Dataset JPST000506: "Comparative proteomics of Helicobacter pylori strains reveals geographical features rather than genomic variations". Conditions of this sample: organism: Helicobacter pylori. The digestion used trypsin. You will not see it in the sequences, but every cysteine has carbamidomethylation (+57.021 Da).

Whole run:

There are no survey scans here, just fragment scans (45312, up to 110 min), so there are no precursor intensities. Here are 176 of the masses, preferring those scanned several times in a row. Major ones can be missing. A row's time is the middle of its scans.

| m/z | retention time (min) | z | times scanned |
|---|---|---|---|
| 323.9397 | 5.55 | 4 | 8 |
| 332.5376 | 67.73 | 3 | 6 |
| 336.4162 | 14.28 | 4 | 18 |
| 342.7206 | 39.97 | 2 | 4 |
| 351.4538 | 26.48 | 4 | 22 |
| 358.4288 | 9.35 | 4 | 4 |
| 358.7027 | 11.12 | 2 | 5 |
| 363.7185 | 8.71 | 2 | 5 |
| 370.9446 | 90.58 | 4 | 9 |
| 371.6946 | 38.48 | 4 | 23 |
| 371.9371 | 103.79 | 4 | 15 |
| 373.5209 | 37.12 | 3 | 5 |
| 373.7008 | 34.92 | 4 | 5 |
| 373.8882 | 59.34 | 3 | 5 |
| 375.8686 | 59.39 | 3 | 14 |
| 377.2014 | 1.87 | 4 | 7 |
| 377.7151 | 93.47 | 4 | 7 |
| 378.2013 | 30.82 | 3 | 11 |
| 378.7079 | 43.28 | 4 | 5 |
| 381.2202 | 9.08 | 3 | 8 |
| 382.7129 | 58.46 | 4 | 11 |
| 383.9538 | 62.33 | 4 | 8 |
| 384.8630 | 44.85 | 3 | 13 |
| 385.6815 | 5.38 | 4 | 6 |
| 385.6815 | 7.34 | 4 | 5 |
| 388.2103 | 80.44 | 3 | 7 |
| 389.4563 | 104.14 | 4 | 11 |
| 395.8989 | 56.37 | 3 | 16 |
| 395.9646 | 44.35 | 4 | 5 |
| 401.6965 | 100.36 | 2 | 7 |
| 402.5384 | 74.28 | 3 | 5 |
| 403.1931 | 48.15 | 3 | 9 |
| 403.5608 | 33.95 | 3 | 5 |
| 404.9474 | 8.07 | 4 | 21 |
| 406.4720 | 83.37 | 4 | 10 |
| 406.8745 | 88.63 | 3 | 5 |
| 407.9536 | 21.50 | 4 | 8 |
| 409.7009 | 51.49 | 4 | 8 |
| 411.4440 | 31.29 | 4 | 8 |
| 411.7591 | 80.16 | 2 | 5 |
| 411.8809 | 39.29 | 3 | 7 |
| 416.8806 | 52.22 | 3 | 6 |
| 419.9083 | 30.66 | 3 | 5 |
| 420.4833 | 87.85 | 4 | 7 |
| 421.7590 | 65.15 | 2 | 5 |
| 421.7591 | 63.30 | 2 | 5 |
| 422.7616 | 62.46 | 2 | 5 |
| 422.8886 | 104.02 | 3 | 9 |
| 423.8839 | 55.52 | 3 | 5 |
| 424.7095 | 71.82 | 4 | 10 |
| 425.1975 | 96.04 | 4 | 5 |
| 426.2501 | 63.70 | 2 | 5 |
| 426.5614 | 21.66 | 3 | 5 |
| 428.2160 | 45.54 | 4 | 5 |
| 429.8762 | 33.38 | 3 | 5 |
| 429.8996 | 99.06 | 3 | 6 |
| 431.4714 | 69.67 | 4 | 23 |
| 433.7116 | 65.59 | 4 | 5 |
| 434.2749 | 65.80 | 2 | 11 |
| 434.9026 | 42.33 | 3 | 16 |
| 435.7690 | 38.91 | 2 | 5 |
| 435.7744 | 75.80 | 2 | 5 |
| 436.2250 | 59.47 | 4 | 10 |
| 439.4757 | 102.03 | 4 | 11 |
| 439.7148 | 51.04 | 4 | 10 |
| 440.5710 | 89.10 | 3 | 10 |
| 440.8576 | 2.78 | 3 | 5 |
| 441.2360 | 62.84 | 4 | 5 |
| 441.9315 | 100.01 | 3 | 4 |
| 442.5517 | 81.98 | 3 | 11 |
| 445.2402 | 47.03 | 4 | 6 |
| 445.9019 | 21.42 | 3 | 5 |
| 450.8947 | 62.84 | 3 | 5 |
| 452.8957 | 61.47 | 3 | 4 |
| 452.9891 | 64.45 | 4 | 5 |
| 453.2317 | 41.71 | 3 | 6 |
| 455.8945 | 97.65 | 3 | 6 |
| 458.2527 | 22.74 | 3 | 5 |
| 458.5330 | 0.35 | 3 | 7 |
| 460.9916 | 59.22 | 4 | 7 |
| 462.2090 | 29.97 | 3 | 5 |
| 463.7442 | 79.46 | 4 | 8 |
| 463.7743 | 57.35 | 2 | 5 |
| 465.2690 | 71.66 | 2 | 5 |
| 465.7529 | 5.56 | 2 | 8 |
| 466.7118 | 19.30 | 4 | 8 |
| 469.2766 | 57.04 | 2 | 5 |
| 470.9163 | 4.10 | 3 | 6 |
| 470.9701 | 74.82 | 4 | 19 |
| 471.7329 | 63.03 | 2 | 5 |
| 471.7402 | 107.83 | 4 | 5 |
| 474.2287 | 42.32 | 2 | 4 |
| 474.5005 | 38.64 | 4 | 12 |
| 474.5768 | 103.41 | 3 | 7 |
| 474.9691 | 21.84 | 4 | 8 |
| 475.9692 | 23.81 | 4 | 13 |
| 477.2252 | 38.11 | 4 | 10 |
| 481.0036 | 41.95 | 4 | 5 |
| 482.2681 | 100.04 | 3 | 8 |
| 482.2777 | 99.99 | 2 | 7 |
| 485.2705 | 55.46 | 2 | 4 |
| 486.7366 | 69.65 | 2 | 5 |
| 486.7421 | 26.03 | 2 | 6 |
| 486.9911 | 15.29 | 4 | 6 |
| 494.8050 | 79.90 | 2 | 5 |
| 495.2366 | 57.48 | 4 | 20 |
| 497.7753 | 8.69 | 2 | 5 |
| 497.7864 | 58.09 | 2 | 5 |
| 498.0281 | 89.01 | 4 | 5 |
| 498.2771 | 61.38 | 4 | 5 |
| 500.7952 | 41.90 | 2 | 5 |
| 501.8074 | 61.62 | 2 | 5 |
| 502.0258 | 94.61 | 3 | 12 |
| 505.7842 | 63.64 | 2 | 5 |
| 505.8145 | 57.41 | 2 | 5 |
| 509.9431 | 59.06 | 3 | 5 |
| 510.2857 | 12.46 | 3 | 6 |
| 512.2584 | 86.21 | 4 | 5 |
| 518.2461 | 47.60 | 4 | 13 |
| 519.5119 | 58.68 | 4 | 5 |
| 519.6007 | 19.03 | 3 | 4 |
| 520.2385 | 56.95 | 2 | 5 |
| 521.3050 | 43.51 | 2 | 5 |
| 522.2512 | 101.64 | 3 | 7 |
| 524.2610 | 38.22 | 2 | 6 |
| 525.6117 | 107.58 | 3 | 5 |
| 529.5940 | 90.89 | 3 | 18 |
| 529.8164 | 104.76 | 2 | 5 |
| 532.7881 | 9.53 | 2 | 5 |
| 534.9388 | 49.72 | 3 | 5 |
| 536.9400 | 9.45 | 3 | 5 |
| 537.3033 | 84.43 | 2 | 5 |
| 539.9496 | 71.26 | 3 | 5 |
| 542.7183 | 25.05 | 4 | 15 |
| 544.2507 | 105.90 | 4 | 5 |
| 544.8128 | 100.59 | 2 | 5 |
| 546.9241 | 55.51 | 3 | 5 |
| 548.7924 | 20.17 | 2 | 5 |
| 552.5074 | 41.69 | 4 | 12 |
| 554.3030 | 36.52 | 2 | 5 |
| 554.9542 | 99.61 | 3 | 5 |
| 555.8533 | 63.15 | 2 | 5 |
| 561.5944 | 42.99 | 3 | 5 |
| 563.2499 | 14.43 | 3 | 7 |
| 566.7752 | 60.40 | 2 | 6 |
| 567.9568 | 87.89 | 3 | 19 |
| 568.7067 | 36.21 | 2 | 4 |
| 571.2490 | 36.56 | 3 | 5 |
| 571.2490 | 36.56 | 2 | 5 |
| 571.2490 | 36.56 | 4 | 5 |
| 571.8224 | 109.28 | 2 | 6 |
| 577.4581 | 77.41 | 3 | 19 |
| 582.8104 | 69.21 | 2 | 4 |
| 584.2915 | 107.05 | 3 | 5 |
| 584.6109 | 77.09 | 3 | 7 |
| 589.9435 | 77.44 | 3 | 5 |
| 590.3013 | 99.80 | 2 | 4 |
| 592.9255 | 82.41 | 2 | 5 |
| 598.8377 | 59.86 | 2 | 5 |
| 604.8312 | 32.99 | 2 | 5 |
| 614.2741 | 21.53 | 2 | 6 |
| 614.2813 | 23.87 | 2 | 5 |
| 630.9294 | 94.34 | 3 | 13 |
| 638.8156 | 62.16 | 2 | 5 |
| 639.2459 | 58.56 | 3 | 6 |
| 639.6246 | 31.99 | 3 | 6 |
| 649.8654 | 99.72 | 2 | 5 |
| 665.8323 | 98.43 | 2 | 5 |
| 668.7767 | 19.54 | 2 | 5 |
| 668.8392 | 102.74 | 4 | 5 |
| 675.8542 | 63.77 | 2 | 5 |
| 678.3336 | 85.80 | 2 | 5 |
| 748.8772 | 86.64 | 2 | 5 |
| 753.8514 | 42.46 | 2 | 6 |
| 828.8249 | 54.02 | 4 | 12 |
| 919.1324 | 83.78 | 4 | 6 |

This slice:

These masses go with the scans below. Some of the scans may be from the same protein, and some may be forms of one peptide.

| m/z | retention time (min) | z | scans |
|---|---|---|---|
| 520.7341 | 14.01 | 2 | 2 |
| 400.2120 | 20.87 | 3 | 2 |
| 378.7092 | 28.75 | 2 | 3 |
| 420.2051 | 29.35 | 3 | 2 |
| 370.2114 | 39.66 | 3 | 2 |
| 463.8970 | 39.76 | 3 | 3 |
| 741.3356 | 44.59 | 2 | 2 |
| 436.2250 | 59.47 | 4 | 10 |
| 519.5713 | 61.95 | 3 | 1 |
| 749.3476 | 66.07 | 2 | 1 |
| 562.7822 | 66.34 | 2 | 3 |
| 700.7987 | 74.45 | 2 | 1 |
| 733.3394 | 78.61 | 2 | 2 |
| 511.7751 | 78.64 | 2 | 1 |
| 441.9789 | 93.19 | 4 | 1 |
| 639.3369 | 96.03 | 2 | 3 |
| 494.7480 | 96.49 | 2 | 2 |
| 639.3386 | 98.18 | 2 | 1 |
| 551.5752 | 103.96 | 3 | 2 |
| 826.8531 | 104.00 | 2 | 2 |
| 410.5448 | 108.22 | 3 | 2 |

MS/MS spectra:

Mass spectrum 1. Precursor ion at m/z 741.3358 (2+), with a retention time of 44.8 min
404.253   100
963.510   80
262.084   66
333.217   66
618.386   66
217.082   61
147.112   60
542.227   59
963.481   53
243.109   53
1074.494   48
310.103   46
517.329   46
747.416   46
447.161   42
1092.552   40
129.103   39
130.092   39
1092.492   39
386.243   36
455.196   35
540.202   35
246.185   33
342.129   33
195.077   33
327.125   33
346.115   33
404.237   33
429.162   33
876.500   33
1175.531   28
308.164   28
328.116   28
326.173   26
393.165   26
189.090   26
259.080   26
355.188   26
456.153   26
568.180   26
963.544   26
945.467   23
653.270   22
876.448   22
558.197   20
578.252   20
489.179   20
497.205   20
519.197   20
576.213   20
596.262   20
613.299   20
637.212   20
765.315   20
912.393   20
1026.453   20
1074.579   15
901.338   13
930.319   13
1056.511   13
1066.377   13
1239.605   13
Putative peptide: GANM[+15.9949]ESEETIASVK - very strong, 99%
Matched peaks: y1 = 147.112, y2 = 246.185, y3 = 333.217, y4 = 404.253, y5 = 517.329, y6 = 618.386, y7 = 747.416, y9 = 963.510, y10 = 1092.552, y11 = 1239.605, b3 = 243.109, b5 = 519.197, y1-H2O = 129.103, y4-H2O = 386.243, b6-CH4SO = 542.227

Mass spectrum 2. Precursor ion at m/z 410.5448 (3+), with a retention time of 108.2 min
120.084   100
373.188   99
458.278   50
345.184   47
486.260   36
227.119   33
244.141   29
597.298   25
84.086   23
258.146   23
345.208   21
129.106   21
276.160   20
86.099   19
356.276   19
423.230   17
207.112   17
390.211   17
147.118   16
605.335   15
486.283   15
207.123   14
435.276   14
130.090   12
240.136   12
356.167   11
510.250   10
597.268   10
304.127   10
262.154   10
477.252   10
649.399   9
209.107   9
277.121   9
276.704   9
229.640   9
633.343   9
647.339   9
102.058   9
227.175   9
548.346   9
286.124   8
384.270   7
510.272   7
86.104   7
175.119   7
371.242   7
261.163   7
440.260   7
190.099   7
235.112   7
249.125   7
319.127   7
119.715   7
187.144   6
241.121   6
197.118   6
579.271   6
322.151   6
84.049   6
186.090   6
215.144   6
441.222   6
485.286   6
Putative peptide: SREIFSSFEK - very strong, 99%
Matched peaks: y2 = 276.160, y3 = 423.230, y4 = 510.250, y5 = 597.298, b2 = 244.141, b3 = 373.188, b4 = 486.260, b5 = 633.343, y1-NH3 = 130.090, y2-H2O = 258.146, y5-H2O = 579.271, b2-NH3 = 227.119, b3-NH3 = 356.167, a3 = 345.184, a4 = 458.278, internal FS = 235.112, internal FE-CO = 249.125, internal IF = 261.163, internal FE = 277.121, imm L/I = 86.099, imm E = 102.058, imm F = 120.084

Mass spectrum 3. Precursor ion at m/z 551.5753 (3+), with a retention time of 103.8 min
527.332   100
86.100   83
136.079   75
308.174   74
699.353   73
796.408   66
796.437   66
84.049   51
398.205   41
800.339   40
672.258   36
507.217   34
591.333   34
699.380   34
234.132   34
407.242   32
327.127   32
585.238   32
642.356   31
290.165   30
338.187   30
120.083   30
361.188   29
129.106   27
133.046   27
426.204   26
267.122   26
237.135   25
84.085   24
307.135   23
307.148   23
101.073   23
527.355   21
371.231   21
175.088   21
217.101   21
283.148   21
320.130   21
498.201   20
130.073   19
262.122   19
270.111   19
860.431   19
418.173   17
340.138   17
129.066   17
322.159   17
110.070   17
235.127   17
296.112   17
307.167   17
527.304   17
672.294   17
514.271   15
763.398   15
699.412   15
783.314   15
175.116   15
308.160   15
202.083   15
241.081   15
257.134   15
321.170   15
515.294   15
Putative peptide: NFVSNYQQSSCYR - strong, 90%
Matched peaks: y1 = 175.116, y2 = 338.187, y4 = 585.238, y6 = 800.339, b2 = 262.122, b3 = 361.188, y6-NH3 = 783.314, imm F = 120.083

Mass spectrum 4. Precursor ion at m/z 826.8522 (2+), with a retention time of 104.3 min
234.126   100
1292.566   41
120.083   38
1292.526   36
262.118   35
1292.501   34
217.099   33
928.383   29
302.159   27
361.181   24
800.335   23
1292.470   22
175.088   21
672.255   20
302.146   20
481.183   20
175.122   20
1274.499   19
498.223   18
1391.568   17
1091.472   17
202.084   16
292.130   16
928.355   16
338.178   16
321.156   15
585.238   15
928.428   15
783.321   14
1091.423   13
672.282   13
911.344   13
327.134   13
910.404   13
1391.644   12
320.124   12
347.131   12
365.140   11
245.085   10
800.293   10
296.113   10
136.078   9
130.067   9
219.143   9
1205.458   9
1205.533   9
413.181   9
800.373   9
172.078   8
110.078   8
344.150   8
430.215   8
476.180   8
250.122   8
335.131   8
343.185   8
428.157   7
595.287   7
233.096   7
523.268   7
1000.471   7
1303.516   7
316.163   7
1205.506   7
The same neutral mass as scan 3, in a different charge state and at about the same time. Shared peaks include scan 3's b2, b3, y1, y2, y4 and y6.
Putative peptide: NFVSNYQQSSCYR - very strong, 99%
Matched peaks: y1 = 175.122, y2 = 338.178, y4 = 585.238, y5 = 672.282, y6 = 800.335, y7 = 928.383, y8 = 1091.472, y9 = 1205.506, y10 = 1292.526, b2 = 262.118, b3 = 361.181, y2-NH3 = 321.156, y3-NH3 = 481.183, y6-NH3 = 783.321, y10-H2O = 1274.499, b4-H2O = 430.215, a2 = 234.126, internal YQ = 292.130, imm F = 120.083, imm Y = 136.078

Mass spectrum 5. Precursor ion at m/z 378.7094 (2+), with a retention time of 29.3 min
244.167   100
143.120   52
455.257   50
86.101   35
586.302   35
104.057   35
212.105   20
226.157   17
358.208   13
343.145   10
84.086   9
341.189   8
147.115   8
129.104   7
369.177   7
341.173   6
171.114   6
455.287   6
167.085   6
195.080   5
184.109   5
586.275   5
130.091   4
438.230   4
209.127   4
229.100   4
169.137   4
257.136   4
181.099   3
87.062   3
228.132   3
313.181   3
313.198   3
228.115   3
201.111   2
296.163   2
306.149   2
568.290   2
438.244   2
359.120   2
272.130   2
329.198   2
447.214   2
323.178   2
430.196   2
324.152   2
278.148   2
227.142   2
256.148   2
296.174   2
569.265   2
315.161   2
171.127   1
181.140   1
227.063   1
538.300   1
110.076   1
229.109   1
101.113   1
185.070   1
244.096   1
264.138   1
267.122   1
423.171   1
Putative peptide: GLMPNPK - very strong, 99%
Matched peaks: y1 = 147.115, y2 = 244.167, y3 = 358.208, y4 = 455.257, y4^2 = 228.132, y5 = 586.302, b2 = 171.114, y1-H2O = 129.104, y2-H2O = 226.157, y2-NH3 = 227.142, y3-NH3 = 341.189, y4-NH3 = 438.230, y5-NH3 = 569.265, a2 = 143.120, internal PN-CO = 184.109, internal PN = 212.105, internal MP = 229.100, internal MPN = 343.145

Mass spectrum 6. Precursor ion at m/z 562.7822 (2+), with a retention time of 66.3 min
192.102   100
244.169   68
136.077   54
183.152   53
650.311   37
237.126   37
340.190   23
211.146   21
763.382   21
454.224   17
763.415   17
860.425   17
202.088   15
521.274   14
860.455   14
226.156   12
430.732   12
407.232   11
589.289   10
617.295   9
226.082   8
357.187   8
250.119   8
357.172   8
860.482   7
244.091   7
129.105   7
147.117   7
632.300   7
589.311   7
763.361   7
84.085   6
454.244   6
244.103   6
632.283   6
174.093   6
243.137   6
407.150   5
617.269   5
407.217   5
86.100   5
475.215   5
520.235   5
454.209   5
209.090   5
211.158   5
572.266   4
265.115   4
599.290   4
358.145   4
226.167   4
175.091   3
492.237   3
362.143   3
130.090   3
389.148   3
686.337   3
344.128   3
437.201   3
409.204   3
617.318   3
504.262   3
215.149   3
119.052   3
Putative peptide: YTPIENYPK - very strong, 99%
Matched peaks: y2 = 244.169, y3 = 407.232, y4 = 521.274, y5 = 650.311, y7 = 860.455, y7^2 = 430.732, b2 = 265.115, y2-H2O = 226.156, y5-H2O = 632.300, a2 = 237.126, internal PIE = 340.190, internal PIENY = 617.295, imm Y = 136.077

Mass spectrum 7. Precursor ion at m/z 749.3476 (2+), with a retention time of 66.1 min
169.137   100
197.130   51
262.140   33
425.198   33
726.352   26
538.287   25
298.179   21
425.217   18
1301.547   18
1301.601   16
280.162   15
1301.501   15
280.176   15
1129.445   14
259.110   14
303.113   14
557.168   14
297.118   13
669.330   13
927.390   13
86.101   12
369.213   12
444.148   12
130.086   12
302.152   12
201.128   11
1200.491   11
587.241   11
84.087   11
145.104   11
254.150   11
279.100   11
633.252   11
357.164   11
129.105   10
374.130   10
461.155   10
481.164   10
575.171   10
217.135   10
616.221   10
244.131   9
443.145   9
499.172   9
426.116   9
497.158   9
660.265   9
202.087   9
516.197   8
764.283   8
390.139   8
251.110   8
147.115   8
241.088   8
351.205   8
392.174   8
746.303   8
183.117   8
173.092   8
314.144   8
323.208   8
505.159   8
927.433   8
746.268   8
Putative peptide: PVTASDSNGMIYDK - very strong, 99%
Matched peaks: y1 = 147.115, y2 = 262.140, y3 = 425.198, y4 = 538.287, y5 = 669.330, y6 = 726.352, y8 = 927.433, y12 = 1301.547, b2 = 197.130, b3 = 298.179, b4 = 369.213, y1-NH3 = 130.086, y2-H2O = 244.131, b3-H2O = 280.162, b4-H2O = 351.205, a2 = 169.137, internal TA = 173.092, internal YD = 279.100, internal GMI = 302.152, internal NGM = 303.113, internal DSNG = 374.130

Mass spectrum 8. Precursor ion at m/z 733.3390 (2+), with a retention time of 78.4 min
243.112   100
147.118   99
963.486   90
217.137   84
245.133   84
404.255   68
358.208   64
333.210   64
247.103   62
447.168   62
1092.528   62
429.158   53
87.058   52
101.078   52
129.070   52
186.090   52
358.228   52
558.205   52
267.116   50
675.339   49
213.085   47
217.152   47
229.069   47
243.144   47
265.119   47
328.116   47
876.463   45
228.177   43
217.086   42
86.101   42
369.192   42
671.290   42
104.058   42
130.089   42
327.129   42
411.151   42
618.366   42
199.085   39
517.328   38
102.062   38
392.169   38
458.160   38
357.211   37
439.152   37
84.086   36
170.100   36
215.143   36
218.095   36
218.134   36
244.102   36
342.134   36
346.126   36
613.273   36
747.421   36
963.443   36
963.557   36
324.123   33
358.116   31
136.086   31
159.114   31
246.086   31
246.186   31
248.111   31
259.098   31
Relative to scan 1, the neutral mass is about 15.99 Da lighter. Shared peaks include scan 1's b3, y2, y3, y4, y5, y7 and y10.
Putative peptide: GANMESEETIASVK - very strong, 99%
Matched peaks: y2 = 246.186, y3 = 333.210, y4 = 404.255, y5 = 517.328, y7 = 747.421, y8 = 876.463, y9 = 963.486, y10 = 1092.528, b3 = 243.112

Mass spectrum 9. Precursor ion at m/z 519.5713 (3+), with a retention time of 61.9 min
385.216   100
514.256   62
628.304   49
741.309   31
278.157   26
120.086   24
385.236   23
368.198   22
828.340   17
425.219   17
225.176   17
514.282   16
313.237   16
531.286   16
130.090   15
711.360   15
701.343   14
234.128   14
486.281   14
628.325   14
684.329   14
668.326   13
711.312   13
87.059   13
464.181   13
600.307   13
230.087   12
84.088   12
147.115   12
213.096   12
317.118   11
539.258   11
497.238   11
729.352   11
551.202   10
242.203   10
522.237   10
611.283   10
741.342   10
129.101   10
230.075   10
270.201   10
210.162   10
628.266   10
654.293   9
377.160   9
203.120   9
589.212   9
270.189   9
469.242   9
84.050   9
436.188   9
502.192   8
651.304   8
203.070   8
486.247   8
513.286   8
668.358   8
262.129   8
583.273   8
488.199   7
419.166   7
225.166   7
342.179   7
Putative peptide: RLDENTSSDNFMK - very strong, 99%
Matched peaks: y1 = 147.115, y2 = 278.157, y3 = 425.219, y4 = 539.258, y5 = 654.293, y7 = 828.340, y9^2 = 522.237, b2 = 270.189, b3 = 385.216, b4 = 514.256, b5 = 628.304, b6 = 729.352, y1-H2O = 129.101, b3-NH3 = 368.198, b4-NH3 = 497.238, b5-NH3 = 611.283, a5 = 600.307

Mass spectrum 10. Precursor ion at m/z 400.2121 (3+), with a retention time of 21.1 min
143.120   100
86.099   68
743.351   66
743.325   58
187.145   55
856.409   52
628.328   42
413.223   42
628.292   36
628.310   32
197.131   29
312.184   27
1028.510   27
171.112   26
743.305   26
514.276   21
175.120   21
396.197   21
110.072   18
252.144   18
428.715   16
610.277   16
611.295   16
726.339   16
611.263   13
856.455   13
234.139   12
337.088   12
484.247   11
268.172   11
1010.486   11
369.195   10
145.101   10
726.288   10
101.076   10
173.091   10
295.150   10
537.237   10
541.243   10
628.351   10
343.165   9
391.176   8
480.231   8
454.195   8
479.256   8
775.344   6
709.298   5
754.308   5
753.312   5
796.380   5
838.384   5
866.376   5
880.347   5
Putative peptide: GIATLDNTTHR - very strong, 99%
Matched peaks: y1 = 175.120, y3 = 413.223, y4 = 514.276, y5 = 628.310, y6 = 743.351, y7^2 = 428.715, y9 = 1028.510, b2 = 171.112, y2-NH3 = 295.150, y3-NH3 = 396.197, y5-NH3 = 611.295, y9-H2O = 1010.486, a2 = 143.120, internal AT = 173.091, imm L/I = 86.099, imm H = 110.072

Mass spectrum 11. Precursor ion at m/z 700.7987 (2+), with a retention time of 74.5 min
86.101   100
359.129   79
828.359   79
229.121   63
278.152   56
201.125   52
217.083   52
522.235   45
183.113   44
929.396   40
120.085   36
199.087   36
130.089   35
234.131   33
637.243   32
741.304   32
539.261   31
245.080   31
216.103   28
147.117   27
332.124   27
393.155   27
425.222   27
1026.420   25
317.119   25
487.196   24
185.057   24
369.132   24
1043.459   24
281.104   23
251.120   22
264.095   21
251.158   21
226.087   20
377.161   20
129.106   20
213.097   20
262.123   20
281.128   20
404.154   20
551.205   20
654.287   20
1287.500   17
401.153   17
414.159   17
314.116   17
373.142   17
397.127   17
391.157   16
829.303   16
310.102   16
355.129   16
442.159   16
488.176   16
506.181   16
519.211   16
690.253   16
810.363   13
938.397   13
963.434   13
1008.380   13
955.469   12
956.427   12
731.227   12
Against scan 9, this peptide measures about 156.11 Da lighter. The peaks in common include scan 9's y2, y3, y4, y5, y7 and y9^2.
Putative peptide: LDENTSSDNFMK - very strong, 99%
Matched peaks: y2 = 278.152, y3 = 425.222, y4 = 539.261, y5 = 654.287, y7 = 828.359, y8 = 929.396, y9 = 1043.459, y9^2 = 522.235, y11 = 1287.500, b2 = 229.121, y9-NH3 = 1026.420, a2 = 201.125, internal NFM = 393.155

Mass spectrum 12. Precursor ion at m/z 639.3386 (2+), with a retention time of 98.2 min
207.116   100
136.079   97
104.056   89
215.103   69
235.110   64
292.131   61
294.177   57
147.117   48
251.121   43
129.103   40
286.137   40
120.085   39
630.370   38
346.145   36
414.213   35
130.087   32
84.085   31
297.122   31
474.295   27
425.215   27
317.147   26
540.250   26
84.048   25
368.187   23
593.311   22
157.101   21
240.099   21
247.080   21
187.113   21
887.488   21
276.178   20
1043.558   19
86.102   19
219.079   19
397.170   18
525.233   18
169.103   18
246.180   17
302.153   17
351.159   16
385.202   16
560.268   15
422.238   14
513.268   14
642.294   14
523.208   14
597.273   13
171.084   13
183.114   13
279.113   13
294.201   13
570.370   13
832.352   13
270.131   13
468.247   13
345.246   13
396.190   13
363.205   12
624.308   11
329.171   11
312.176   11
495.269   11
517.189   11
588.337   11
Putative peptide: AYGVEQGVEVVK - very strong, 99%
Matched peaks: y2 = 246.180, y3 = 345.246, y4 = 474.295, y6 = 630.370, y8 = 887.488, y10 = 1043.558, b2 = 235.110, b3 = 292.131, y1-H2O = 129.103, y1-NH3 = 130.087, a2 = 207.116, internal GVE = 286.137, imm Y = 136.079

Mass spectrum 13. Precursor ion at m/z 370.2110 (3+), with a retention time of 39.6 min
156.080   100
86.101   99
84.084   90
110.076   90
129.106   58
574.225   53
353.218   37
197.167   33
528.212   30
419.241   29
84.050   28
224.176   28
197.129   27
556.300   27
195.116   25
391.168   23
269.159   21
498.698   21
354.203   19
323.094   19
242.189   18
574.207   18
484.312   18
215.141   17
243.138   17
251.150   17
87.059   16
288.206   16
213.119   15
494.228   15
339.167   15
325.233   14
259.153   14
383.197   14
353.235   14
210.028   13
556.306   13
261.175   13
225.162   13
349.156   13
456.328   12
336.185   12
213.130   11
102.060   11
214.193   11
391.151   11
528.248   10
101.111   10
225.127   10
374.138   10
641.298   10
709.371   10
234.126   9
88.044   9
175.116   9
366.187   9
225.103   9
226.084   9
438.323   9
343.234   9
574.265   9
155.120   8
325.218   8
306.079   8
Putative peptide: KIELNQNLH - strong, 90%
Matched peaks: y2 = 269.159, y3 = 383.197, b2 = 242.189, b4 = 484.312, y2-H2O = 251.150, y4-NH3 = 494.228, b2-H2O = 224.176, b2-NH3 = 225.162, b3-H2O = 353.218, b3-NH3 = 354.203, a2 = 214.193, a3 = 343.234

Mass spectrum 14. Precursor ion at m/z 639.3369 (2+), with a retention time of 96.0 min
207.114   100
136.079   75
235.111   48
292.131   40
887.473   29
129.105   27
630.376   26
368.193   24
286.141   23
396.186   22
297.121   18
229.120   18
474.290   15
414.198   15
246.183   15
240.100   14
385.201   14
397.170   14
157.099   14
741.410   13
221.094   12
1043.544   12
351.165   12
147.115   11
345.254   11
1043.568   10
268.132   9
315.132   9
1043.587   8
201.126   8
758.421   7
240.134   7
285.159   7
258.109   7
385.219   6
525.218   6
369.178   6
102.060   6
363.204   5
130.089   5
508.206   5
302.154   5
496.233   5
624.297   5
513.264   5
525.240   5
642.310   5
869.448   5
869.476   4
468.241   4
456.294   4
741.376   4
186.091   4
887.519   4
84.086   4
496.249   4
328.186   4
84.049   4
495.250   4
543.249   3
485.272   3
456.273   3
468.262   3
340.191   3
Same precursor as scan 12, but 2 min earlier. The peaks in common include that scan's b2, b3, y2, y3, y4, y6, y8 and y10.
Putative peptide: AYGVEQGVEVVK - very strong, 99%
Matched peaks: y1 = 147.115, y2 = 246.183, y3 = 345.254, y4 = 474.290, y6 = 630.376, y8 = 887.473, y10 = 1043.568, b2 = 235.111, b3 = 292.131, y1-H2O = 129.105, y1-NH3 = 130.089, y4-H2O = 456.273, y7-NH3 = 741.410, y8-H2O = 869.476, y9-NH3^2 = 485.272, a2 = 207.114, internal GV = 157.099, internal VE-CO = 201.126, internal YG = 221.094, internal VE = 229.120, internal EQ-H2O = 240.100, internal EQ = 258.109, internal GVE-H2O = 268.132, internal QGV = 285.159, internal GVE = 286.141, internal EQG-H2O = 297.121, internal EQG = 315.132, internal VEV = 328.186, internal GVEQ = 414.198, imm Y = 136.079

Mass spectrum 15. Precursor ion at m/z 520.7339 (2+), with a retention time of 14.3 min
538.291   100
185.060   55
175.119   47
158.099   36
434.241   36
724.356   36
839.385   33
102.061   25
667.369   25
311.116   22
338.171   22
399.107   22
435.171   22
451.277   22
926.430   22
Putative peptide: NSDGESLYR - very strong, 99%
Matched peaks: y1 = 175.119, y4 = 538.291, y6 = 724.356, y7 = 839.385, y8 = 926.430, y3-NH3 = 434.241

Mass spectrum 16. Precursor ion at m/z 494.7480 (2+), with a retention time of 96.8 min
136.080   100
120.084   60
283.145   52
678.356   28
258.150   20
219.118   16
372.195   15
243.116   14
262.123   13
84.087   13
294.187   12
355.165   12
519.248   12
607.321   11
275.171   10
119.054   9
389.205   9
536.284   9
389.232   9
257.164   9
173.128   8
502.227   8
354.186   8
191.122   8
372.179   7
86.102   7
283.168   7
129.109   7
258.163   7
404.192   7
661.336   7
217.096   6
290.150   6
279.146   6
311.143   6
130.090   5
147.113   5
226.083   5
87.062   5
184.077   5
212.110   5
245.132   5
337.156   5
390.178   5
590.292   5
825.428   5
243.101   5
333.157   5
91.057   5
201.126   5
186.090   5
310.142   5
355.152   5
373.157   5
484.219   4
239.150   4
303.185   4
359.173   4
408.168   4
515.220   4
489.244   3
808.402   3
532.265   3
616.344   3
Putative peptide: YFAAFNQK - very strong, 99%
Matched peaks: y1 = 147.113, y2 = 275.171, y4 = 536.284, y5 = 607.321, y6 = 678.356, y7 = 825.428, b2 = 311.143, y5-NH3 = 590.292, y6-NH3 = 661.336, y7-NH3 = 808.402, a2 = 283.145, a3 = 354.186, internal FAA = 290.150, internal AFN = 333.157, internal FNQ = 390.178, internal AAFN = 404.192

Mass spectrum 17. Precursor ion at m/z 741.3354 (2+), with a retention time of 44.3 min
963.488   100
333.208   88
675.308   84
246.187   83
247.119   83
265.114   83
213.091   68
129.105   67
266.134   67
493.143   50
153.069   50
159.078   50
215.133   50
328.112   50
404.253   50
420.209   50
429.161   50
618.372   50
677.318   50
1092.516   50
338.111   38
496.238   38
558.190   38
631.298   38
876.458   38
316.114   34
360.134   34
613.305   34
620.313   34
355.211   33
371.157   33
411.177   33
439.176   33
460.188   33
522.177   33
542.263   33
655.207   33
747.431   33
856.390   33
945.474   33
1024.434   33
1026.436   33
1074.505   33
Same precursor as scan 1. Recurring here: scan 1's y3, y4, y6 and y7.
Putative peptide: GANM[+15.9949]ESEETIASVK - very strong, 99%
Matched peaks: y3 = 333.208, y4 = 404.253, y6 = 618.372, y7 = 747.431, y8 = 876.458, y9 = 963.488, y10 = 1092.516, y12^2 = 677.318, y9-H2O = 945.474, y10-H2O = 1074.505, internal EET = 360.134

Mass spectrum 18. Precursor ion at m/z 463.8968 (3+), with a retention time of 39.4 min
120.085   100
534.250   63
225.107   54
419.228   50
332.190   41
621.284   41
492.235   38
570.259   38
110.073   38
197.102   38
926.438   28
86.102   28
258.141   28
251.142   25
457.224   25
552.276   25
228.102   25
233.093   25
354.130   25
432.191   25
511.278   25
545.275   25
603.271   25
Putative peptide: NVIHSAFSN[+0.9840]SGQK - strong, 90%
Matched peaks: y3 = 332.190, y4 = 419.228, y5 = 534.250, y6 = 621.284, y9 = 926.438, y2-NH3 = 258.141, y6-H2O = 603.271, imm H = 110.073

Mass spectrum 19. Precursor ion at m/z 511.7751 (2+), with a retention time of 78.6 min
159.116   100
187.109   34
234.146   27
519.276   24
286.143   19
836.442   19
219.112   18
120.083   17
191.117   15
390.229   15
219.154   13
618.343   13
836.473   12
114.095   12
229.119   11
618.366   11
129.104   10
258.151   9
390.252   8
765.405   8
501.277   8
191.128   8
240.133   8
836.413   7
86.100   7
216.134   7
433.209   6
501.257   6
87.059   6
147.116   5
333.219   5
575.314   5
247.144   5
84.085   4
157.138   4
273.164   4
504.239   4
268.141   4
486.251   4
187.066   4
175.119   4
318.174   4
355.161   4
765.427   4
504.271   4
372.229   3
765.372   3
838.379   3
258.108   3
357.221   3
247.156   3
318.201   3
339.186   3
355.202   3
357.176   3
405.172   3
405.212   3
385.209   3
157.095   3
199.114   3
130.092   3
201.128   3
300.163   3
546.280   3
Putative peptide: SVAFVEGVSK - very strong, 99%
Matched peaks: y1 = 147.116, y2 = 234.146, y3 = 333.219, y4 = 390.229, y5 = 519.276, y6 = 618.343, y7 = 765.405, y8 = 836.442, b2 = 187.109, b4 = 405.212, y2-H2O = 216.134, y4-H2O = 372.229, y5-H2O = 501.257, b3-H2O = 240.133, internal VEGV = 385.209, internal FVEG = 433.209, imm F = 120.083

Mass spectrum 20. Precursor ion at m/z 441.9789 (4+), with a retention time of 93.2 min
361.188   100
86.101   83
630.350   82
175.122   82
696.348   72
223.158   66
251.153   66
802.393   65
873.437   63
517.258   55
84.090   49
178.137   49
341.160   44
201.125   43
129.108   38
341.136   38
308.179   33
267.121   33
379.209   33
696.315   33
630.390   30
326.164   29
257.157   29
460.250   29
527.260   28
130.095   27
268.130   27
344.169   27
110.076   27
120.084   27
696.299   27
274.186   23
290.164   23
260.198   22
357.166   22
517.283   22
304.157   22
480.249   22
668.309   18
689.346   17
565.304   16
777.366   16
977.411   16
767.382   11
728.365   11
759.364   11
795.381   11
Putative peptide: HIGATTDVPAGDIGVGER - very strong, 99%
Matched peaks: y1 = 175.122, y2 = 304.157, y3 = 361.188, y4 = 460.250, y5 = 517.283, y6 = 630.350, y8 = 802.393, y9 = 873.437, b2 = 251.153, b4 = 379.209, b5 = 480.249, y7-NH3 = 728.365, b3-H2O = 290.164, a2 = 223.158

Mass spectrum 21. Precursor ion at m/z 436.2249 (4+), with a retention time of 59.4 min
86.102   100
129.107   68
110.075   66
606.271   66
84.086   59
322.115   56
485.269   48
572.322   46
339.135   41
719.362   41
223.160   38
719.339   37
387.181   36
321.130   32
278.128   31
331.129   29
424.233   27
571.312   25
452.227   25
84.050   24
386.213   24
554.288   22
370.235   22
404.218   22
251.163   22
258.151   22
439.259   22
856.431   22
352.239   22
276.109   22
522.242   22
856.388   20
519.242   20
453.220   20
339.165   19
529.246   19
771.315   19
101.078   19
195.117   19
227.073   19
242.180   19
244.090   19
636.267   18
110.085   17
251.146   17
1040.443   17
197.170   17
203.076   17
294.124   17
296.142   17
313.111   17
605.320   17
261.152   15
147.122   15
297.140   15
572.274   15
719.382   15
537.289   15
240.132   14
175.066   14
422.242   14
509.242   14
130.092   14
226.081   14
Putative peptide: KLQDSISNHLSDQEK - very strong, 99%
Matched peaks: y3 = 404.218, y4 = 519.242, y5 = 606.271, y6 = 719.362, y7 = 856.431, y9^2 = 529.246, b4 = 485.269, y3-NH3 = 387.181, b3-H2O = 352.239, b5-H2O = 554.288

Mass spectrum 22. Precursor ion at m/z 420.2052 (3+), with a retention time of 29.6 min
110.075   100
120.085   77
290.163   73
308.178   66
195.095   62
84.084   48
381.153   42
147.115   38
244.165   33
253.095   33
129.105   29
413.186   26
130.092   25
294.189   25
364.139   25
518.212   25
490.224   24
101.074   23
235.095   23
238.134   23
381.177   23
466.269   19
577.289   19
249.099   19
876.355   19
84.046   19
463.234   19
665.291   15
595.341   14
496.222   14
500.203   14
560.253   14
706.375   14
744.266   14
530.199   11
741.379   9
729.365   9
Putative peptide: DHQHFQTAFK - very strong, 99%
Matched peaks: y1 = 147.115, y2 = 294.189, y4 = 466.269, y6 = 741.379, b2 = 253.095, b3 = 381.153, b4 = 518.212, b5 = 665.291, y1-H2O = 129.105, y5-NH3 = 577.289, b4-H2O = 500.203, imm Q-NH3 = 84.046

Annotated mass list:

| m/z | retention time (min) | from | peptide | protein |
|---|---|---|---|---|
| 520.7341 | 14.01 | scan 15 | NSDGESLYR | dapD |
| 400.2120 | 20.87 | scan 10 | GIATLDNTTHR | a variant or close relative of L-glutamate gamma-semialdehyde dehydrogenase (A0A6F8ESG6) |
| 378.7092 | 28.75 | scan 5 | GLMPNPK | rplA |
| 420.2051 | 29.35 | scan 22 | DHQHFQTAFK | glyS |
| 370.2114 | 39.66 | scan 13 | KIELNQNLH | dapD |
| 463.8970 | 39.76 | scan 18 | NVIHSAFSN[+0.9840]SGQK | L-glutamate gamma-semialdehyde dehydrogenase (A0A6F8ESG6) |
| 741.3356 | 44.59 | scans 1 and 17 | GANM[+15.9949]ESEETIASVK | L-glutamate gamma-semialdehyde dehydrogenase (A0A6F8ESG6) |
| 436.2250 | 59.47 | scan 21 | KLQDSISNHLSDQEK | a variant or close relative of L-glutamate gamma-semialdehyde dehydrogenase (A0A6F8ESG6) |
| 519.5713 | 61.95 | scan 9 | RLDENTSSDNFMK | L-glutamate gamma-semialdehyde dehydrogenase (A0A6F8ESG6) |
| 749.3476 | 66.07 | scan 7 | PVTASDSNGMIYDK | gdhA |
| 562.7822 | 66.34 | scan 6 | YTPIENYPK | a variant or close relative of gdhA |
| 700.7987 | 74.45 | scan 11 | LDENTSSDNFMK | L-glutamate gamma-semialdehyde dehydrogenase (A0A6F8ESG6) |
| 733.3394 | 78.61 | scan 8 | GANMESEETIASVK | L-glutamate gamma-semialdehyde dehydrogenase (A0A6F8ESG6) |
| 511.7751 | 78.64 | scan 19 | SVAFVEGVSK | Putative inner membrane protein (A0A377ISE2) |
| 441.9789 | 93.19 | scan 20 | HIGATTDVPAGDIGVGER | gdhA |
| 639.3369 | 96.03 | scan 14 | AYGVEQGVEVVK | rplA |
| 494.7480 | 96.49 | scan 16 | YFAAFNQK | glyS |
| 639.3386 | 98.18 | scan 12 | AYGVEQGVEVVK | rplA |
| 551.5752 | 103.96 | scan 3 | NFVSNYQQSSCYR | a variant or close relative of dapD |
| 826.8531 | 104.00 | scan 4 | NFVSNYQQSSCYR | a variant or close relative of dapD |
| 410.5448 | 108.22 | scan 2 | SREIFSSFEK | L-glutamate gamma-semialdehyde dehydrogenase (A0A6F8ESG6) |

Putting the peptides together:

- Scans 1, 2, 8, 9, 10, 11, 17, 18 and 21: 7 peptides of L-glutamate gamma-semialdehyde dehydrogenase (A0A6F8ESG6) or of its close relatives.
- Scans 3, 4, 13 and 15: 3 peptides of 2,3,4,5-tetrahydropyridine-2,6-dicarboxylate N-succinyltransferase (dapD, O25343) or of its close relatives.
- Scans 5, 12 and 14: 2 peptides of Large ribosomal subunit protein uL1 (rplA, P56029). These scans cover residues 21-32 and 136-142 of its 234 residues.
- Scans 6, 7 and 20: 3 peptides of NADP-specific glutamate dehydrogenase (gdhA, P55990) or of its close relatives.
- Scans 16 and 22: 2 peptides of Glycine--tRNA ligase beta subunit (glyS, A0ABD7CDC8). These scans cover residues 105-114 and 293-300 of its 700 residues.